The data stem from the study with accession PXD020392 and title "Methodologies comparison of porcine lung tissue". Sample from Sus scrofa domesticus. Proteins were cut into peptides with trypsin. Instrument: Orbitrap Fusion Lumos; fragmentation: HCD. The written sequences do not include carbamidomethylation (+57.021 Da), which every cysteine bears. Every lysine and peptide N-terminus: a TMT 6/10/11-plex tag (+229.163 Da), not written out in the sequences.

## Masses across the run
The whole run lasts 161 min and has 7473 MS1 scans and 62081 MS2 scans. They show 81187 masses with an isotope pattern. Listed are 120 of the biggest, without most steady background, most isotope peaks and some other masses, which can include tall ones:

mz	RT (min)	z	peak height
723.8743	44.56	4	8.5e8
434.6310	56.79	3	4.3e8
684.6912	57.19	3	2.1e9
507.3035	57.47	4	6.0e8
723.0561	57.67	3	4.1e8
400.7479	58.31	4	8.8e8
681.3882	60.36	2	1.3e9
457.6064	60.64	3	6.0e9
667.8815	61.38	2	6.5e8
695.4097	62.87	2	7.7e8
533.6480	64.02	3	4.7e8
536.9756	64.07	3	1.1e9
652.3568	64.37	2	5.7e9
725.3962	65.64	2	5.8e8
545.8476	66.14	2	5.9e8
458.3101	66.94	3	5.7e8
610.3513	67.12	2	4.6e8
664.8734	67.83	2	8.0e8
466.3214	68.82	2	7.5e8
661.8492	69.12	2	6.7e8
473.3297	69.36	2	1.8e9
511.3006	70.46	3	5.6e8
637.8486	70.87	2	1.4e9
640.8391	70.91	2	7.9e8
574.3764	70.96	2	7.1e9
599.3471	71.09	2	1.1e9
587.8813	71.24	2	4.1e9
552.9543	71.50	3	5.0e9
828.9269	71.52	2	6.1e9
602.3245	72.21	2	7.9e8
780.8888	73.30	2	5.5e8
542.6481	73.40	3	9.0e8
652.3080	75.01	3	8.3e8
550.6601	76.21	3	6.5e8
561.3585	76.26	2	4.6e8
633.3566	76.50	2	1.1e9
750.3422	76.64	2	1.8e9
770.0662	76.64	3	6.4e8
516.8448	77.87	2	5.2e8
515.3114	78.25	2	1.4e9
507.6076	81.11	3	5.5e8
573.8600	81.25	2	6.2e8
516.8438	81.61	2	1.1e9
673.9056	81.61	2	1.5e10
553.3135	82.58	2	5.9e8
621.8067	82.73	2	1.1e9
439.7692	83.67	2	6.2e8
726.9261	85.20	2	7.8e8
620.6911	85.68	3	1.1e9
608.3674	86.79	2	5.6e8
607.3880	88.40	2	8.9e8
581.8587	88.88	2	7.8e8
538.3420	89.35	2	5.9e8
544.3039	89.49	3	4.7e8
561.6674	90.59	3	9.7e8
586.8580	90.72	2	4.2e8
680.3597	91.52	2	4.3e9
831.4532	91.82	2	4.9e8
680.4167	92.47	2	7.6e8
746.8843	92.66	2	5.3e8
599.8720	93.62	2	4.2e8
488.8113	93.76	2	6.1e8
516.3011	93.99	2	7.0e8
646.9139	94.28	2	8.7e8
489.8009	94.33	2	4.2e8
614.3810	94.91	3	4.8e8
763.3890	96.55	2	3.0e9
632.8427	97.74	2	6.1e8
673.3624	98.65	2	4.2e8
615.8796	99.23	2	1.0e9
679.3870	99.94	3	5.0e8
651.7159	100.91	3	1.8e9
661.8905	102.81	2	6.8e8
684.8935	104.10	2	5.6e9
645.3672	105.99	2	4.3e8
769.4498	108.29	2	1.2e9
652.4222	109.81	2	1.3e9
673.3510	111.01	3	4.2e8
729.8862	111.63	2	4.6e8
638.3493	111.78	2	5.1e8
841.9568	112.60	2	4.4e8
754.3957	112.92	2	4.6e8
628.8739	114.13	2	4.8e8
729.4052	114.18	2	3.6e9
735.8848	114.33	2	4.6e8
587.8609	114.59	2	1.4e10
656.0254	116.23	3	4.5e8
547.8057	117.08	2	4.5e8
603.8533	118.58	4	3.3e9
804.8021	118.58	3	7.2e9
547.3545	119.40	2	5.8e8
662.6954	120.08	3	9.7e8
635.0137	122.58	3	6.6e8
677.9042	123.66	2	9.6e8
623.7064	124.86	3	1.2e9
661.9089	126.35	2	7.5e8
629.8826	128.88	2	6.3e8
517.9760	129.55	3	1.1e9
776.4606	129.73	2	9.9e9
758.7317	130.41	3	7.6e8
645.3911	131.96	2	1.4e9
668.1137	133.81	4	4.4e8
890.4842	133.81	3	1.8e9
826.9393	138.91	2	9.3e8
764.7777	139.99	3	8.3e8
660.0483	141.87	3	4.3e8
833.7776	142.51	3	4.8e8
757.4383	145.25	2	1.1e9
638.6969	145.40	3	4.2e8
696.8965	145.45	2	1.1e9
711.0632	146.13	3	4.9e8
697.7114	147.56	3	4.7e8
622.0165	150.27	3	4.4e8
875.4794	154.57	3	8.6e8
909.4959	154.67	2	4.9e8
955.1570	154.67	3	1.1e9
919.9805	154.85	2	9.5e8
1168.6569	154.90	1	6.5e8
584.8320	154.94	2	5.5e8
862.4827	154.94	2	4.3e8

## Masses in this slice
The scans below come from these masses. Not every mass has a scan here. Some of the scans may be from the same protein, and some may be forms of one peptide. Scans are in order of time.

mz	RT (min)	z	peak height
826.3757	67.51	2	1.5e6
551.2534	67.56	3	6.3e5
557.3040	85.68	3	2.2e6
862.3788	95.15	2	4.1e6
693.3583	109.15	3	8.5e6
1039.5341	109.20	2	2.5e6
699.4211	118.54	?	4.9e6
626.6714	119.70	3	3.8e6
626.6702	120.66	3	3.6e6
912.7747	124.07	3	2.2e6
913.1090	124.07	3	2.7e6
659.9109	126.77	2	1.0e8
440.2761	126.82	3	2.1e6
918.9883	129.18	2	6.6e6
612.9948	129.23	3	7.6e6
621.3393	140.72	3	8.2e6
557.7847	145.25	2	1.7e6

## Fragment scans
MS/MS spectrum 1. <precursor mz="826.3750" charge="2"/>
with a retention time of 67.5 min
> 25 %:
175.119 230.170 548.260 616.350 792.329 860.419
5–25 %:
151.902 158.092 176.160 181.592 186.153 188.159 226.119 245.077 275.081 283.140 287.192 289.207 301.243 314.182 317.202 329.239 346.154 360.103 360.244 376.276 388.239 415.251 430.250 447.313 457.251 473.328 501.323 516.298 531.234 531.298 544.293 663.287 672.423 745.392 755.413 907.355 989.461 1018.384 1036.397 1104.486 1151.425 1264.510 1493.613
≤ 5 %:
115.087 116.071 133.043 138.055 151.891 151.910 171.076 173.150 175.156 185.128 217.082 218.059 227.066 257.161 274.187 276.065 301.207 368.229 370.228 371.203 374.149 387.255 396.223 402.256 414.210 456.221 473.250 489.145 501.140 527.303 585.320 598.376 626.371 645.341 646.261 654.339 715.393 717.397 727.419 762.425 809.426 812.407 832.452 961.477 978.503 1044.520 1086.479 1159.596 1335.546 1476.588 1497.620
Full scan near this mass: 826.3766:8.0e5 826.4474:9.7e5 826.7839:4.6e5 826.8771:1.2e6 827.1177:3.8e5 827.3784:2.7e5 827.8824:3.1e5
Assignments:
175.12 y1
274.19 y2
548.26 y5
663.29 y6
792.33 y7
907.36 y8
1036.40 y9
1151.43 y10
1335.55 y12
317.20 b1
388.24 b2
501.32 b3
616.35 b4
745.39 b5
860.42 b6
989.46 b7
1104.49 b8
1264.51 b9
158.09 y1-NH3
257.16 y2-NH3
314.18 y3-NH3
371.20 y4-NH3
531.23 y5-NH3
646.26 y6-NH3
1018.38 y9-H2O
370.23 b2-H2O
1086.48 b8-H2O
289.21 a1
360.24 a2
473.33 a3
717.40 a5
185.13 int. AL
217.08 int. DE-CO
218.06 int. CG
227.07 int. DE-H2O
245.08 int. DE
275.08 int. CGG
276.07 int. DC
360.10 int. DED
374.15 int. CGGV
489.15 int. DEDE
133.04 imm(C(cam))
230.17 intact tag
Peptide: SALDEDEDCGGVR (secure)
Further peaks fit a co-eluting peptide: VSDNTTNKPTECPQAK [z=3] - y1 376.28, y2 447.31, b3 531.30, b4 645.34, y4 672.42, y5 832.45, b7 961.48, y8 1159.60

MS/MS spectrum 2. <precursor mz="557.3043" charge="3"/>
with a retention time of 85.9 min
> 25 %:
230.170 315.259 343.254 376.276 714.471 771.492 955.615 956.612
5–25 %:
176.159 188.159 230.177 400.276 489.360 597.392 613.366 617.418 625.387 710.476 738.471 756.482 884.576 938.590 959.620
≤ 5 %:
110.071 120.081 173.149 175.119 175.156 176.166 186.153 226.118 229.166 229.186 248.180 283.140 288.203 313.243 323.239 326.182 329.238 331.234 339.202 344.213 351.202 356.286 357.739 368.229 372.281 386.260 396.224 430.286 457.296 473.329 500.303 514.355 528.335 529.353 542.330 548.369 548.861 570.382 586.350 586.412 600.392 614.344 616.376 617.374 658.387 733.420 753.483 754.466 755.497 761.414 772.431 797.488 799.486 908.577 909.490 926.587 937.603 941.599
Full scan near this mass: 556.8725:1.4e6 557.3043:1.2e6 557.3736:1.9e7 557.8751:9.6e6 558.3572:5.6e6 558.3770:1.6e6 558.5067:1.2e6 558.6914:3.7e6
Assignments:
175.12 y1
288.20 y2
658.39 y5
772.43 y6
909.49 y7
329.24 b1
386.26 b2
500.30 b3
614.34 b4
761.41 b5
586.35 a4
733.42 a5
110.07 imm(H)
120.08 imm(F)
230.17 intact tag
Peptide: VGNNFHNLQEIR (probable)

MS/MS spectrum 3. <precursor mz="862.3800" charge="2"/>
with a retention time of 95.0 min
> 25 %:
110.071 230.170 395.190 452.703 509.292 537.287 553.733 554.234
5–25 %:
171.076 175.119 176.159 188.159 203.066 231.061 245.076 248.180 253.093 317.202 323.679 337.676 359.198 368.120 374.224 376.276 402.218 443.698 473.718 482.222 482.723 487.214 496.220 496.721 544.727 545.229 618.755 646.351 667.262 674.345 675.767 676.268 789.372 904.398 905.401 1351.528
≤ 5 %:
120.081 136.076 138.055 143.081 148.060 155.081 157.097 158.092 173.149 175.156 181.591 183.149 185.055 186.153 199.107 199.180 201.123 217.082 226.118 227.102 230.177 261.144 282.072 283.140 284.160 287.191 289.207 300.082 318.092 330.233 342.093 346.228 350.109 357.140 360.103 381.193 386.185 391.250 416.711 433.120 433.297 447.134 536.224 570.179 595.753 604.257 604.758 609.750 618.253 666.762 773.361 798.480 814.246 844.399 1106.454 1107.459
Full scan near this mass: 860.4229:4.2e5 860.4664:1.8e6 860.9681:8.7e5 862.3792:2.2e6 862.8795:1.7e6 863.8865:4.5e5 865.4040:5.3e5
Assignments:
148.06 y1
261.14 y2
317.20 b1
374.22 b2
537.29 b3
674.35 b4
789.37 b5
904.40 b6
452.70 b6²⁺
496.22 b7²⁺
1106.45 b8
553.73 b8²⁺
618.25 b9²⁺
675.77 b10²⁺
443.70 b6-H2O²⁺
487.21 b7-H2O²⁺
544.73 b8-H2O²⁺
666.76 b10-H2O²⁺
289.21 a1
346.23 a2
509.29 a3
646.35 a4
185.06 int. DS-H2O
203.07 int. DS
217.08 int. DE-CO
231.06 int. DD
245.08 int. DE
253.09 int. HD
300.08 int. DDS-H2O
318.09 int. DDS
342.09 int. DED-H2O
360.10 int. DED
368.12 int. HDD
433.12 int. DDSD
447.13 int. DSDE
110.07 imm(H)
136.08 imm(Y)
230.17 intact tag
667.26 b10-H2O²⁺+i
905.40 b6+i
Peptide: SGYHDDSDEDLLE (secure)

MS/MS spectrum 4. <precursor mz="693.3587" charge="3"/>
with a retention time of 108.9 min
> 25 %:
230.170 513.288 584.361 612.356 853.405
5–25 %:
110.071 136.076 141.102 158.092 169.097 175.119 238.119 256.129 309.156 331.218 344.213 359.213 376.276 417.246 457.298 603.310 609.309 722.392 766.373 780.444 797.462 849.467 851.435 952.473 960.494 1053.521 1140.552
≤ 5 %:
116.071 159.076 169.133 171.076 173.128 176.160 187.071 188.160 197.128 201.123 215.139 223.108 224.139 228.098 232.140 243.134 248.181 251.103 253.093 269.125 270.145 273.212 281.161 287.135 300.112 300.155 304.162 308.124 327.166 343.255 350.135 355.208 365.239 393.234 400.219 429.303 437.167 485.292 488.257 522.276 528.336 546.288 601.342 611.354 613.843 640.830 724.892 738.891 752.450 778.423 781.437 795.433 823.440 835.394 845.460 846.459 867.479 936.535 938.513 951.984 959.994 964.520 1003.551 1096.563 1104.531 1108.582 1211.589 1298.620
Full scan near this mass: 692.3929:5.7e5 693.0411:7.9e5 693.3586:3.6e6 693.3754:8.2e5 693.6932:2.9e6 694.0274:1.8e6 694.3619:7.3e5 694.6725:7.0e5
Assignments:
175.12 y1
304.16 y2
417.25 y3
546.29 y4
603.31 y5
766.37 y6
853.41 y7
952.47 y8
1053.52 y9
1140.55 y10
1211.59 y11
1298.62 y12
359.21 b1
513.29 b3
612.36 b4
780.44 b6
867.48 b7
938.51 b8
158.09 y1-NH3
287.14 y2-NH3
400.22 y3-NH3
835.39 y7-H2O
849.47 b7-H2O
1108.58 b10-H2O
331.22 a1
485.29 a3
584.36 a4
752.45 a6
141.10 int. PA-CO
159.08 int. AS
169.10 int. PA
169.13 int. VP-CO
173.13 int. TV-CO
187.07 int. GE
197.13 int. VP
201.12 int. TV
215.14 int. EL-CO
223.11 int. SY-CO
238.12 int. PAS-H2O
243.13 int. EL
251.10 int. SY
256.13 int. PAS
300.16 int. GEL
308.12 int. SYG
327.17 int. PASA
350.14 int. YGE
437.17 int. SYGE
136.08 imm(Y)
230.17 intact tag
Peptide: EPGVPASASTVSYGELER (secure)
Further peaks fit a co-eluting peptide: YESLELCRPVLQQGR [z=3] - y2 232.14, y4 488.26, b2 522.28, y5 601.34, b3 609.31, b4 722.39, y7 797.46, b5 851.44, b6 964.52

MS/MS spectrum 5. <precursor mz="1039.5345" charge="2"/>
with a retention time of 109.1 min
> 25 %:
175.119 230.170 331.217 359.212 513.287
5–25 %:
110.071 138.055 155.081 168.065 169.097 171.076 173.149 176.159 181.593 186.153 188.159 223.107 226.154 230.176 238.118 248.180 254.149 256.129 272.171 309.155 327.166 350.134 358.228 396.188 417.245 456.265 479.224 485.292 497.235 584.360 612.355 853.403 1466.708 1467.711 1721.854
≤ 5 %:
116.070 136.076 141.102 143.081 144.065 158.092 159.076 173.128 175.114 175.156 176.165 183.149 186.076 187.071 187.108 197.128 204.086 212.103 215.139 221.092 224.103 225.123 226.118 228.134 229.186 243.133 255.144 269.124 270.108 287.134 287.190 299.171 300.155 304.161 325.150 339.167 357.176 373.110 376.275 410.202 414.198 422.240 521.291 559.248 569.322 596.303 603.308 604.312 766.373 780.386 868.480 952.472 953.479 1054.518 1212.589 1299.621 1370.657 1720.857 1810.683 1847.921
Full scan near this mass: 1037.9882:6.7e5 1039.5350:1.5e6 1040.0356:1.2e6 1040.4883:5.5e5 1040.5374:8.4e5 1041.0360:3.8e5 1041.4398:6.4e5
Same neutral mass as scan 4, in a different charge state and at about the same time. Shared peaks include that scan's b4, y1, y2, y3, y5, y6, y7 and y8.
Assignments:
175.12 y1
304.16 y2
417.25 y3
603.31 y5
766.37 y6
853.40 y7
952.47 y8
1466.71 y14
359.21 b1
456.27 b2
513.29 b3
612.36 b4
158.09 y1-NH3
287.13 y2-NH3
331.22 a1
485.29 a3
584.36 a4
238.12 int. PAS-H2O
254.15 int. PGV
256.13 int. PAS
300.16 int. GEL
327.17 int. PASA
350.13 int. YGE
414.20 int. PASAS
422.24 int. PGVPA
136.08 imm(Y)
230.17 intact tag
Peptide: EPGVPASASTVSYGELER (secure)

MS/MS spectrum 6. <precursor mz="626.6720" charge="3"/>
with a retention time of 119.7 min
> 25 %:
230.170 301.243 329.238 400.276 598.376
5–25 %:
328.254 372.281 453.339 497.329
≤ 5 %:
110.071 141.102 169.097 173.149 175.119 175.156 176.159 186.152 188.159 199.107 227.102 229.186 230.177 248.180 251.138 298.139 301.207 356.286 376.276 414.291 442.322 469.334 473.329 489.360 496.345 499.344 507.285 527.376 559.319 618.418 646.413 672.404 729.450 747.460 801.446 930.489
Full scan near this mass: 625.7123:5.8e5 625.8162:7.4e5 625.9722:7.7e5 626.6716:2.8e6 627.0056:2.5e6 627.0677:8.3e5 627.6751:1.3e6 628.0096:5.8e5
Assignments:
175.12 y1
329.24 b1
442.32 b2
499.34 b3
646.41 b4
747.46 b5
507.29 b7²⁺
559.32 y5-CH4SO
672.40 y6-CH4SO
801.45 y7-CH4SO
930.49 y8-CH4SO
729.45 b5-H2O
301.24 a1
618.42 a4
110.07 imm(H)
230.17 intact tag
Peptide: VLGFTHEEITSM[Oxidation]LR (secure)

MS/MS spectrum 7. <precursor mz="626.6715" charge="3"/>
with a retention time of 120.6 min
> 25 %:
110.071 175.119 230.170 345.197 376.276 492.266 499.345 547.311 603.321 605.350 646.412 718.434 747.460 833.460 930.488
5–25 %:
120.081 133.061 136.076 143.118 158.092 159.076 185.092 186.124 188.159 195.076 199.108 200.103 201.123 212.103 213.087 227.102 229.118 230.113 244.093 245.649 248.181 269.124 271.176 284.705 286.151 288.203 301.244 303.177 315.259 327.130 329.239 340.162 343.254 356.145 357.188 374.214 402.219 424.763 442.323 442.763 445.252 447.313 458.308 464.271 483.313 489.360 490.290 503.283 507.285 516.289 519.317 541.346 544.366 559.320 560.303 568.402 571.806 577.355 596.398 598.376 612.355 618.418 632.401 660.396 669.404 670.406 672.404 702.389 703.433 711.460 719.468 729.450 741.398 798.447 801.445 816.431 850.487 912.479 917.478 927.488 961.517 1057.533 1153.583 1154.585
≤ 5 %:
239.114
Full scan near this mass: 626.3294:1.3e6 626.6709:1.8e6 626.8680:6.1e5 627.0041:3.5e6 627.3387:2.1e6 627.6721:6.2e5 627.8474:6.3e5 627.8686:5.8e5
Same precursor as scan 6. Shared peaks include scan 6's b1, b2, b3, b4, b5, b7²⁺ and y1.
Assignments:
175.12 y1
288.20 y2
329.24 b1
442.32 b2
499.35 b3
646.41 b4
747.46 b5
442.76 b6²⁺
507.29 b7²⁺
571.81 b8²⁺
158.09 y1-NH3
271.18 y2-NH3
559.32 y5-CH4SO
672.40 y6-CH4SO
801.45 y7-CH4SO
930.49 y8-CH4SO
729.45 b5-H2O
301.24 a1
618.42 a4
719.47 a5
110.07 imm(H)
120.08 imm(F)
230.17 intact tag
Peptide: VLGFTHEEITSM[Oxidation]LR (secure)

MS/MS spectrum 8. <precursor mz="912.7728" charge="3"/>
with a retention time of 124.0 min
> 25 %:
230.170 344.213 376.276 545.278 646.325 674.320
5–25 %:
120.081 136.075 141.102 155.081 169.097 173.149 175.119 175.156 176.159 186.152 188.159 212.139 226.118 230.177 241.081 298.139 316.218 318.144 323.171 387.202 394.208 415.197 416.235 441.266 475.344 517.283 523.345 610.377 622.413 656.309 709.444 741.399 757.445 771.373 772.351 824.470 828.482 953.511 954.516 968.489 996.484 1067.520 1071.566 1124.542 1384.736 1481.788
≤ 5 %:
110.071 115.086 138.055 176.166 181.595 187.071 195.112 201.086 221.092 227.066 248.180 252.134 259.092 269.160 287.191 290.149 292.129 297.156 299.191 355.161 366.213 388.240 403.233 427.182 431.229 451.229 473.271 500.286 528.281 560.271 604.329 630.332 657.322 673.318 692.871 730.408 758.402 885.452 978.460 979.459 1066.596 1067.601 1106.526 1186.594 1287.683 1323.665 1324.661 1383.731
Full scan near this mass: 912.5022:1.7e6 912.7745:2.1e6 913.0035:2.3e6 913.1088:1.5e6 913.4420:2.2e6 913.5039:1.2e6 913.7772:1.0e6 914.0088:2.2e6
Assignments:
376.28 y1
523.35 y2
610.38 y3
757.45 y4
828.48 y5
1071.57 y8
1186.59 y9
287.19 b1
416.24 b2
545.28 b3
674.32 b4
771.37 b5
996.48 b7
1067.52 b8
1124.54 b9
656.31 b4-H2O
979.46 b7-NH3
1106.53 b9-H2O
388.24 a2
517.28 a3
646.33 a4
968.49 a7
226.12 int. AGP
297.16 int. PQA
298.14 int. PAE
323.17 int. PPQ
355.16 int. GPAE
394.21 int. PPQA
427.18 int. PAEE
451.23 int. PPQAG
120.08 imm(F)
230.17 intact tag
Peptide: GEEEPPQAGPAEEDGGEAFSFK (secure)
Further peaks fit a co-eluting peptide: NPPGYLEDSFVK [z=2] - b2 441.27, y2 475.34, y3 622.41, y4 709.44, b5 758.40, y5 824.47, y6 953.51, y7 1066.60, y10 1383.73

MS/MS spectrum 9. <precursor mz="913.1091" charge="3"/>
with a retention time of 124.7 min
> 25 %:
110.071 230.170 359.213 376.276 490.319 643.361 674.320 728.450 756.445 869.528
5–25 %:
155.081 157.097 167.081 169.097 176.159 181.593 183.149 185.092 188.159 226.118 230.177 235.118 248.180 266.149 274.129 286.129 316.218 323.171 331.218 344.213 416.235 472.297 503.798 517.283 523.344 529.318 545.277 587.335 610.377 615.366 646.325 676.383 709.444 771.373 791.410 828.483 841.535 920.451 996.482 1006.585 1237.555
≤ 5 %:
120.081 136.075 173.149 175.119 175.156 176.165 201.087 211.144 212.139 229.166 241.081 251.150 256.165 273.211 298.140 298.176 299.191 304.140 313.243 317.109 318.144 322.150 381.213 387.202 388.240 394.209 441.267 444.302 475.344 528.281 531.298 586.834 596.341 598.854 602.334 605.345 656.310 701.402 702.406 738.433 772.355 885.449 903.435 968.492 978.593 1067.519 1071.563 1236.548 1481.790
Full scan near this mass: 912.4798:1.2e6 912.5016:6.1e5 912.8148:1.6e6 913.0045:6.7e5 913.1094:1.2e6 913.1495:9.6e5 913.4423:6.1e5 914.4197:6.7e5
Assignments:
376.28 y1
523.34 y2
610.38 y3
828.48 y5
1071.56 y8
416.24 b2
545.28 b3
674.32 b4
771.37 b5
996.48 b7
1067.52 b8
656.31 b4-H2O
388.24 a2
517.28 a3
646.33 a4
968.49 a7
120.08 imm(F)
230.17 intact tag
Peptide: GEEEPPQAGPAEEDGGEAFSFK with an M+1 precursor (probable)

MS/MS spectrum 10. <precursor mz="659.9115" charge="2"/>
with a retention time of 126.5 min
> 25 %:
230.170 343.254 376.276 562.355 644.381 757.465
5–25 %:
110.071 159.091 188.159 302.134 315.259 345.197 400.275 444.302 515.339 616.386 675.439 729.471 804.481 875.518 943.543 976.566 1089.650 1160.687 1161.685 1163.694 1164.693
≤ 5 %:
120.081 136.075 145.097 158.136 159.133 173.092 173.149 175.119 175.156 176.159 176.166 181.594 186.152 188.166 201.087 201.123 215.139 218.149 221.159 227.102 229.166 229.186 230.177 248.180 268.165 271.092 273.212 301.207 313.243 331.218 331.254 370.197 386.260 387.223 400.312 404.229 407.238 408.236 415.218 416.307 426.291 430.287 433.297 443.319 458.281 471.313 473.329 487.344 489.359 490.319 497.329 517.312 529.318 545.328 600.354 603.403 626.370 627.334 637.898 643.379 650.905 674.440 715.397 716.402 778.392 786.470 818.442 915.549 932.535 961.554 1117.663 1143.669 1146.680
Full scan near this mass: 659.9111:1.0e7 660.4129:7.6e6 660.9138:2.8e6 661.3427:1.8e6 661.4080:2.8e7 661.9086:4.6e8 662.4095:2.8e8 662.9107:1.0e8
Assignments:
376.28 y1
562.36 y2
675.44 y3
804.48 y4
875.52 y5
976.57 y6
343.25 b1
444.30 b2
515.34 b3
644.38 b4
757.47 b5
943.54 b6
545.33 y2-NH3
786.47 y4-H2O
426.29 b2-H2O
497.33 b3-H2O
626.37 b4-H2O
315.26 a1
416.31 a2
487.34 a3
616.39 a4
729.47 a5
915.55 a6
650.91 precursor-H2O²⁺
145.10 int. TA-CO
173.09 int. TA
201.09 int. AE
302.13 int. TAE
415.22 int. TAEI
159.09 imm(W)
230.17 intact tag
Peptide: LTAEIWK (secure)

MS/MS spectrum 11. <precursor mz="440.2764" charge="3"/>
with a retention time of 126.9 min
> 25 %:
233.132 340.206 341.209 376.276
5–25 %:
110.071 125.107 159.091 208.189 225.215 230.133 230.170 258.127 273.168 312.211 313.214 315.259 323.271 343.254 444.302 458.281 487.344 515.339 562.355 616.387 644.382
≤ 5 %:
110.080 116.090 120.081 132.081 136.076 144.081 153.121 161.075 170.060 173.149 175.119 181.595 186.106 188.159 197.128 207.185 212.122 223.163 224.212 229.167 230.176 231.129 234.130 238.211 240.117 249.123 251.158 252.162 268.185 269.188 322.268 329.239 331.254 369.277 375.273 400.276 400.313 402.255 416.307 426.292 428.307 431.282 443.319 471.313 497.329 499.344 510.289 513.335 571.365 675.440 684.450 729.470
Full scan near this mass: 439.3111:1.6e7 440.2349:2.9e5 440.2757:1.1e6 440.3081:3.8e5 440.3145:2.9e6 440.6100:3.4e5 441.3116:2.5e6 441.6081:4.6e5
The same neutral mass as scan 10, at another charge and at about the same time. The peaks in common include scan 10's b1, b2, b3, b4, y1, y2 and y3.
Assignments:
376.28 y1
562.36 y2
675.44 y3
343.25 b1
444.30 b2
515.34 b3
644.38 b4
273.17 y2-NH3²⁺
426.29 b2-H2O
497.33 b3-H2O
315.26 a1
416.31 a2
487.34 a3
616.39 a4
159.09 imm(W)
230.17 intact tag
Peptide: LTAEIWK (secure)

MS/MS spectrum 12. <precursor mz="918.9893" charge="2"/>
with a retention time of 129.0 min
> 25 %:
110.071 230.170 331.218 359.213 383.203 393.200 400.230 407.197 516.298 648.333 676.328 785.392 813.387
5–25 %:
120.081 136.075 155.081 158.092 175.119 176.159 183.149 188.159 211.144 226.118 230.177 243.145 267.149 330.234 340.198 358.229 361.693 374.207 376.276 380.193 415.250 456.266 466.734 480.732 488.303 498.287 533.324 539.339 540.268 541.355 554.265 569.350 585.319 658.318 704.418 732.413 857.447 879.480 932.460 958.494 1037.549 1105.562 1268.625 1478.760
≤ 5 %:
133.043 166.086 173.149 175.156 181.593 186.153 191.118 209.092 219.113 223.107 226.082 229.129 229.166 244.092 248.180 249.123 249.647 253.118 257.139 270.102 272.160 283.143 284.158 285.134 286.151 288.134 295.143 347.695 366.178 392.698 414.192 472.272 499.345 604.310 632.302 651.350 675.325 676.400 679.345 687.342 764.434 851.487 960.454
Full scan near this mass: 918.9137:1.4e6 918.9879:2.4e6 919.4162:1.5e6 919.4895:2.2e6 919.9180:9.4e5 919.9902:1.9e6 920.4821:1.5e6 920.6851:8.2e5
Assignments:
175.12 y1
400.23 y4
687.34 y7
857.45 y9
958.49 y10
1105.56 y11
1268.63 y12
1478.76 y14
359.21 b1
456.27 b2
569.35 b3
732.41 b4
879.48 b5
1037.55 b7
158.09 y1-NH3
229.13 y2-NH3
286.15 y3-NH3
383.20 y4-NH3
331.22 a1
541.36 a3
704.42 a4
851.49 a5
226.12 int. PGA
272.16 int. TGL
374.21 int. PIY
679.35 int. PIYFTG
120.08 imm(F)
136.08 imm(Y)
230.17 intact tag
Peptide: EPIYFTGLASEPGAR (secure)

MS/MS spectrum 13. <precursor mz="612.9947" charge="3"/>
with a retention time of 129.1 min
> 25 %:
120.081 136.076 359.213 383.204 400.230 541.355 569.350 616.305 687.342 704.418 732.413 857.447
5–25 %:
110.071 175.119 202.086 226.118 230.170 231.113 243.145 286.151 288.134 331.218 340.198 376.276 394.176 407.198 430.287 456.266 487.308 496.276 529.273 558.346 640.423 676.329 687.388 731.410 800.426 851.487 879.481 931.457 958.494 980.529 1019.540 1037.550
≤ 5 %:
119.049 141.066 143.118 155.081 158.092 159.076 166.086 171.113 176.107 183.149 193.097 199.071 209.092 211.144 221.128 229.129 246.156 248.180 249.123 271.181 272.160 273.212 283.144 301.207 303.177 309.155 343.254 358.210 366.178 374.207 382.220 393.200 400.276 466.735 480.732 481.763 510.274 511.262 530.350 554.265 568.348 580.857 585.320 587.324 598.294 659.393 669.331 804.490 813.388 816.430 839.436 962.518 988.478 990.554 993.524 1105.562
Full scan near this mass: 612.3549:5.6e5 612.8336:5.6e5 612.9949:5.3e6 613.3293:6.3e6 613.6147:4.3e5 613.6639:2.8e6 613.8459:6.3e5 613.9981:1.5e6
Same neutral mass as scan 12, in a different charge state and at about the same time. The peaks in common include that scan's b5, b7, y1, y4, y7, y9, y10 and y11.
Assignments:
175.12 y1
246.16 y2
303.18 y3
400.23 y4
529.27 y5
616.31 y6
687.34 y7
800.43 y8
857.45 y9
958.49 y10
1105.56 y11
359.21 b1
456.27 b2
569.35 b3
732.41 b4
879.48 b5
980.53 b6
1037.55 b7
158.09 y1-NH3
229.13 y2-NH3
286.15 y3-NH3
382.22 y4-H2O
383.20 y4-NH3
511.26 y5-H2O
598.29 y6-H2O
669.33 y7-H2O
839.44 y9-H2O
962.52 b6-H2O
1019.54 b7-H2O
331.22 a1
541.36 a3
704.42 a4
851.49 a5
141.07 int. TG-H2O
143.12 int. GL-CO
155.08 int. PG
159.08 int. TG
171.11 int. GL
183.15 int. PI-CO
211.14 int. PI
221.13 int. FT-CO
226.12 int. PGA
231.11 int. FT-H2O
249.12 int. FT
272.16 int. TGL
374.21 int. PIY
120.08 imm(F)
136.08 imm(Y)
230.17 intact tag
Peptide: EPIYFTGLASEPGAR (secure)

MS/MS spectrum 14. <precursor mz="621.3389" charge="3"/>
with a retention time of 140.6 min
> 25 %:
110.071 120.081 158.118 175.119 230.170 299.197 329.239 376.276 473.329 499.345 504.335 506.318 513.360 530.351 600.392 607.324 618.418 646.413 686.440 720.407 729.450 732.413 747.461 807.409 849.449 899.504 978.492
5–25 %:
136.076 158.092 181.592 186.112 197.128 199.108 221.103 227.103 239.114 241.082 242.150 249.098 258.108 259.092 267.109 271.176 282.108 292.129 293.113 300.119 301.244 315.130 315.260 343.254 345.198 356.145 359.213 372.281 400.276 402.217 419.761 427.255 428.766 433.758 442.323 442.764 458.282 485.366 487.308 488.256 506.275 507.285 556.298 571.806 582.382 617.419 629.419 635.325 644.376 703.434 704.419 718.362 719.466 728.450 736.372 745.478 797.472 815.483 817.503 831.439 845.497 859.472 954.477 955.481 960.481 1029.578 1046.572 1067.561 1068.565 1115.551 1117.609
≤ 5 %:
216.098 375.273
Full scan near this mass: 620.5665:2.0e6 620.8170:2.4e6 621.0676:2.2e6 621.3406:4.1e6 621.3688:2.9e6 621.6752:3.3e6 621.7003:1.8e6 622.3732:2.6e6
Compared with scan 7, the neutral mass is about 16.00 Da lighter. Recurring here: that scan's b2, b3, b4, b5, b6²⁺, b7²⁺, b8²⁺ and y1.
Assignments:
175.12 y1
506.28 y4
607.32 y5
720.41 y6
849.45 y7
978.49 y8
1115.55 y9
329.24 b1
442.32 b2
499.35 b3
646.41 b4
747.46 b5
442.76 b6²⁺
507.29 b7²⁺
571.81 b8²⁺
158.09 y1-NH3
271.18 y2-NH3
402.22 y3-NH3
831.44 y7-H2O
960.48 y8-H2O
729.45 b5-H2O
433.76 b6-H2O²⁺
301.24 a1
618.42 a4
719.47 a5
110.07 imm(H)
120.08 imm(F)
230.17 intact tag
Peptide: VLGFTHEEITSMLR (secure)
Further peaks fit a co-eluting peptide: EEFTAFLHPEEFEHMK [z=4] - y1 376.28, b2 488.26, b3 635.33, y3 644.38, b4 736.37, b5 807.41, b6 954.48, b7 1067.56

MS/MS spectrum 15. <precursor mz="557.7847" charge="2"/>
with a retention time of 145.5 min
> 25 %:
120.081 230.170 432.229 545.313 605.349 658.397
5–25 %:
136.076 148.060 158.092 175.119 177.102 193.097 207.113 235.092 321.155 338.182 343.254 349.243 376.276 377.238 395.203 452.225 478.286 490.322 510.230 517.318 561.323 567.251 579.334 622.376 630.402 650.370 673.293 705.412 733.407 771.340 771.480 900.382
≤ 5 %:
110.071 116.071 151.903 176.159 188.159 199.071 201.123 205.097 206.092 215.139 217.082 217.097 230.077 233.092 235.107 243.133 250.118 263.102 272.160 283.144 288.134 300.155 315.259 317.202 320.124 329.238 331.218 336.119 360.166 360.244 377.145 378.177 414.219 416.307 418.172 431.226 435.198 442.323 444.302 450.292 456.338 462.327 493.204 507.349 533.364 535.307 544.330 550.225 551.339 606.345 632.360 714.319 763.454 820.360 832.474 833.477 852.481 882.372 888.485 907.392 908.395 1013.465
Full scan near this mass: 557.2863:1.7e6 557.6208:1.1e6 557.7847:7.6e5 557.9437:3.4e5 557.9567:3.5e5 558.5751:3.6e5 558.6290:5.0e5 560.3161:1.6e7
Assignments:
148.06 y1
235.09 y2
377.24 b1
490.32 b2
605.35 b3
733.41 b4
217.08 y2-H2O
349.24 a1
462.33 a2
705.41 a4
120.08 imm(F)
230.17 intact tag
Peptide: FLDQFSE (secure)

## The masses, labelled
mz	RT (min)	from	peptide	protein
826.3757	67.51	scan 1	SALDEDEDCGGVR	Sortilin (A0A8D0R5B1)
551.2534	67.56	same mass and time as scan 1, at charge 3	SALDEDEDCGGVR	Sortilin (A0A8D0R5B1)
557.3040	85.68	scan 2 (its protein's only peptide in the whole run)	VGNNFHNLQEIR	ANAPC10 (rests on one peptide)
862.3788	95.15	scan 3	SGYHDDSDEDLLE	Sortilin (A0A8D0R5B1)
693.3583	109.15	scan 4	EPGVPASASTVSYGELER	MYH14
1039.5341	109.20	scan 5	EPGVPASASTVSYGELER	MYH14
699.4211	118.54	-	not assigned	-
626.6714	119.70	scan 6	VLGFTHEEITSM[Oxidation]LR	MYH14
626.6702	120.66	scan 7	VLGFTHEEITSM[Oxidation]LR	MYH14
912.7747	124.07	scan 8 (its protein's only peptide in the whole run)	GEEEPPQAGPAEEDGGEAFSFK	Matrix remodeling associated 7 (A0A8D1J652) (rests on one peptide)
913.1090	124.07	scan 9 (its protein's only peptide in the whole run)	GEEEPPQAGPAEEDGGEAFSFK with an M+1 precursor	Matrix remodeling associated 7 (A0A8D1J652) (rests on one peptide)
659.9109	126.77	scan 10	LTAEIWK	MYH14
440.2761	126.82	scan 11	LTAEIWK	MYH14
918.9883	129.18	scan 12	EPIYFTGLASEPGAR	Sortilin (A0A8D0R5B1)
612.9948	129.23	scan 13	EPIYFTGLASEPGAR	Sortilin (A0A8D0R5B1)
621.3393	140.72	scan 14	VLGFTHEEITSMLR	MYH14
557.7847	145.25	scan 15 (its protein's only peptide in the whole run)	FLDQFSE	Esterase OVCA2 (A0A8D0PF34) (rests on one peptide)

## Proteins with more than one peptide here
- Scans 1, 3, 12 and 13: 3 peptides of Sortilin (A0A8D0R5B1). These scans cover residues 169-181, 656-670 and 943-955 of its 955 residues.
- Scans 4, 5, 6, 7, 10, 11 and 14: 3 peptides of Myosin heavy chain 14 (MYH14, I3LIE3). These scans cover residues 228-245, 363-376 and 642-648 of its 2040 residues.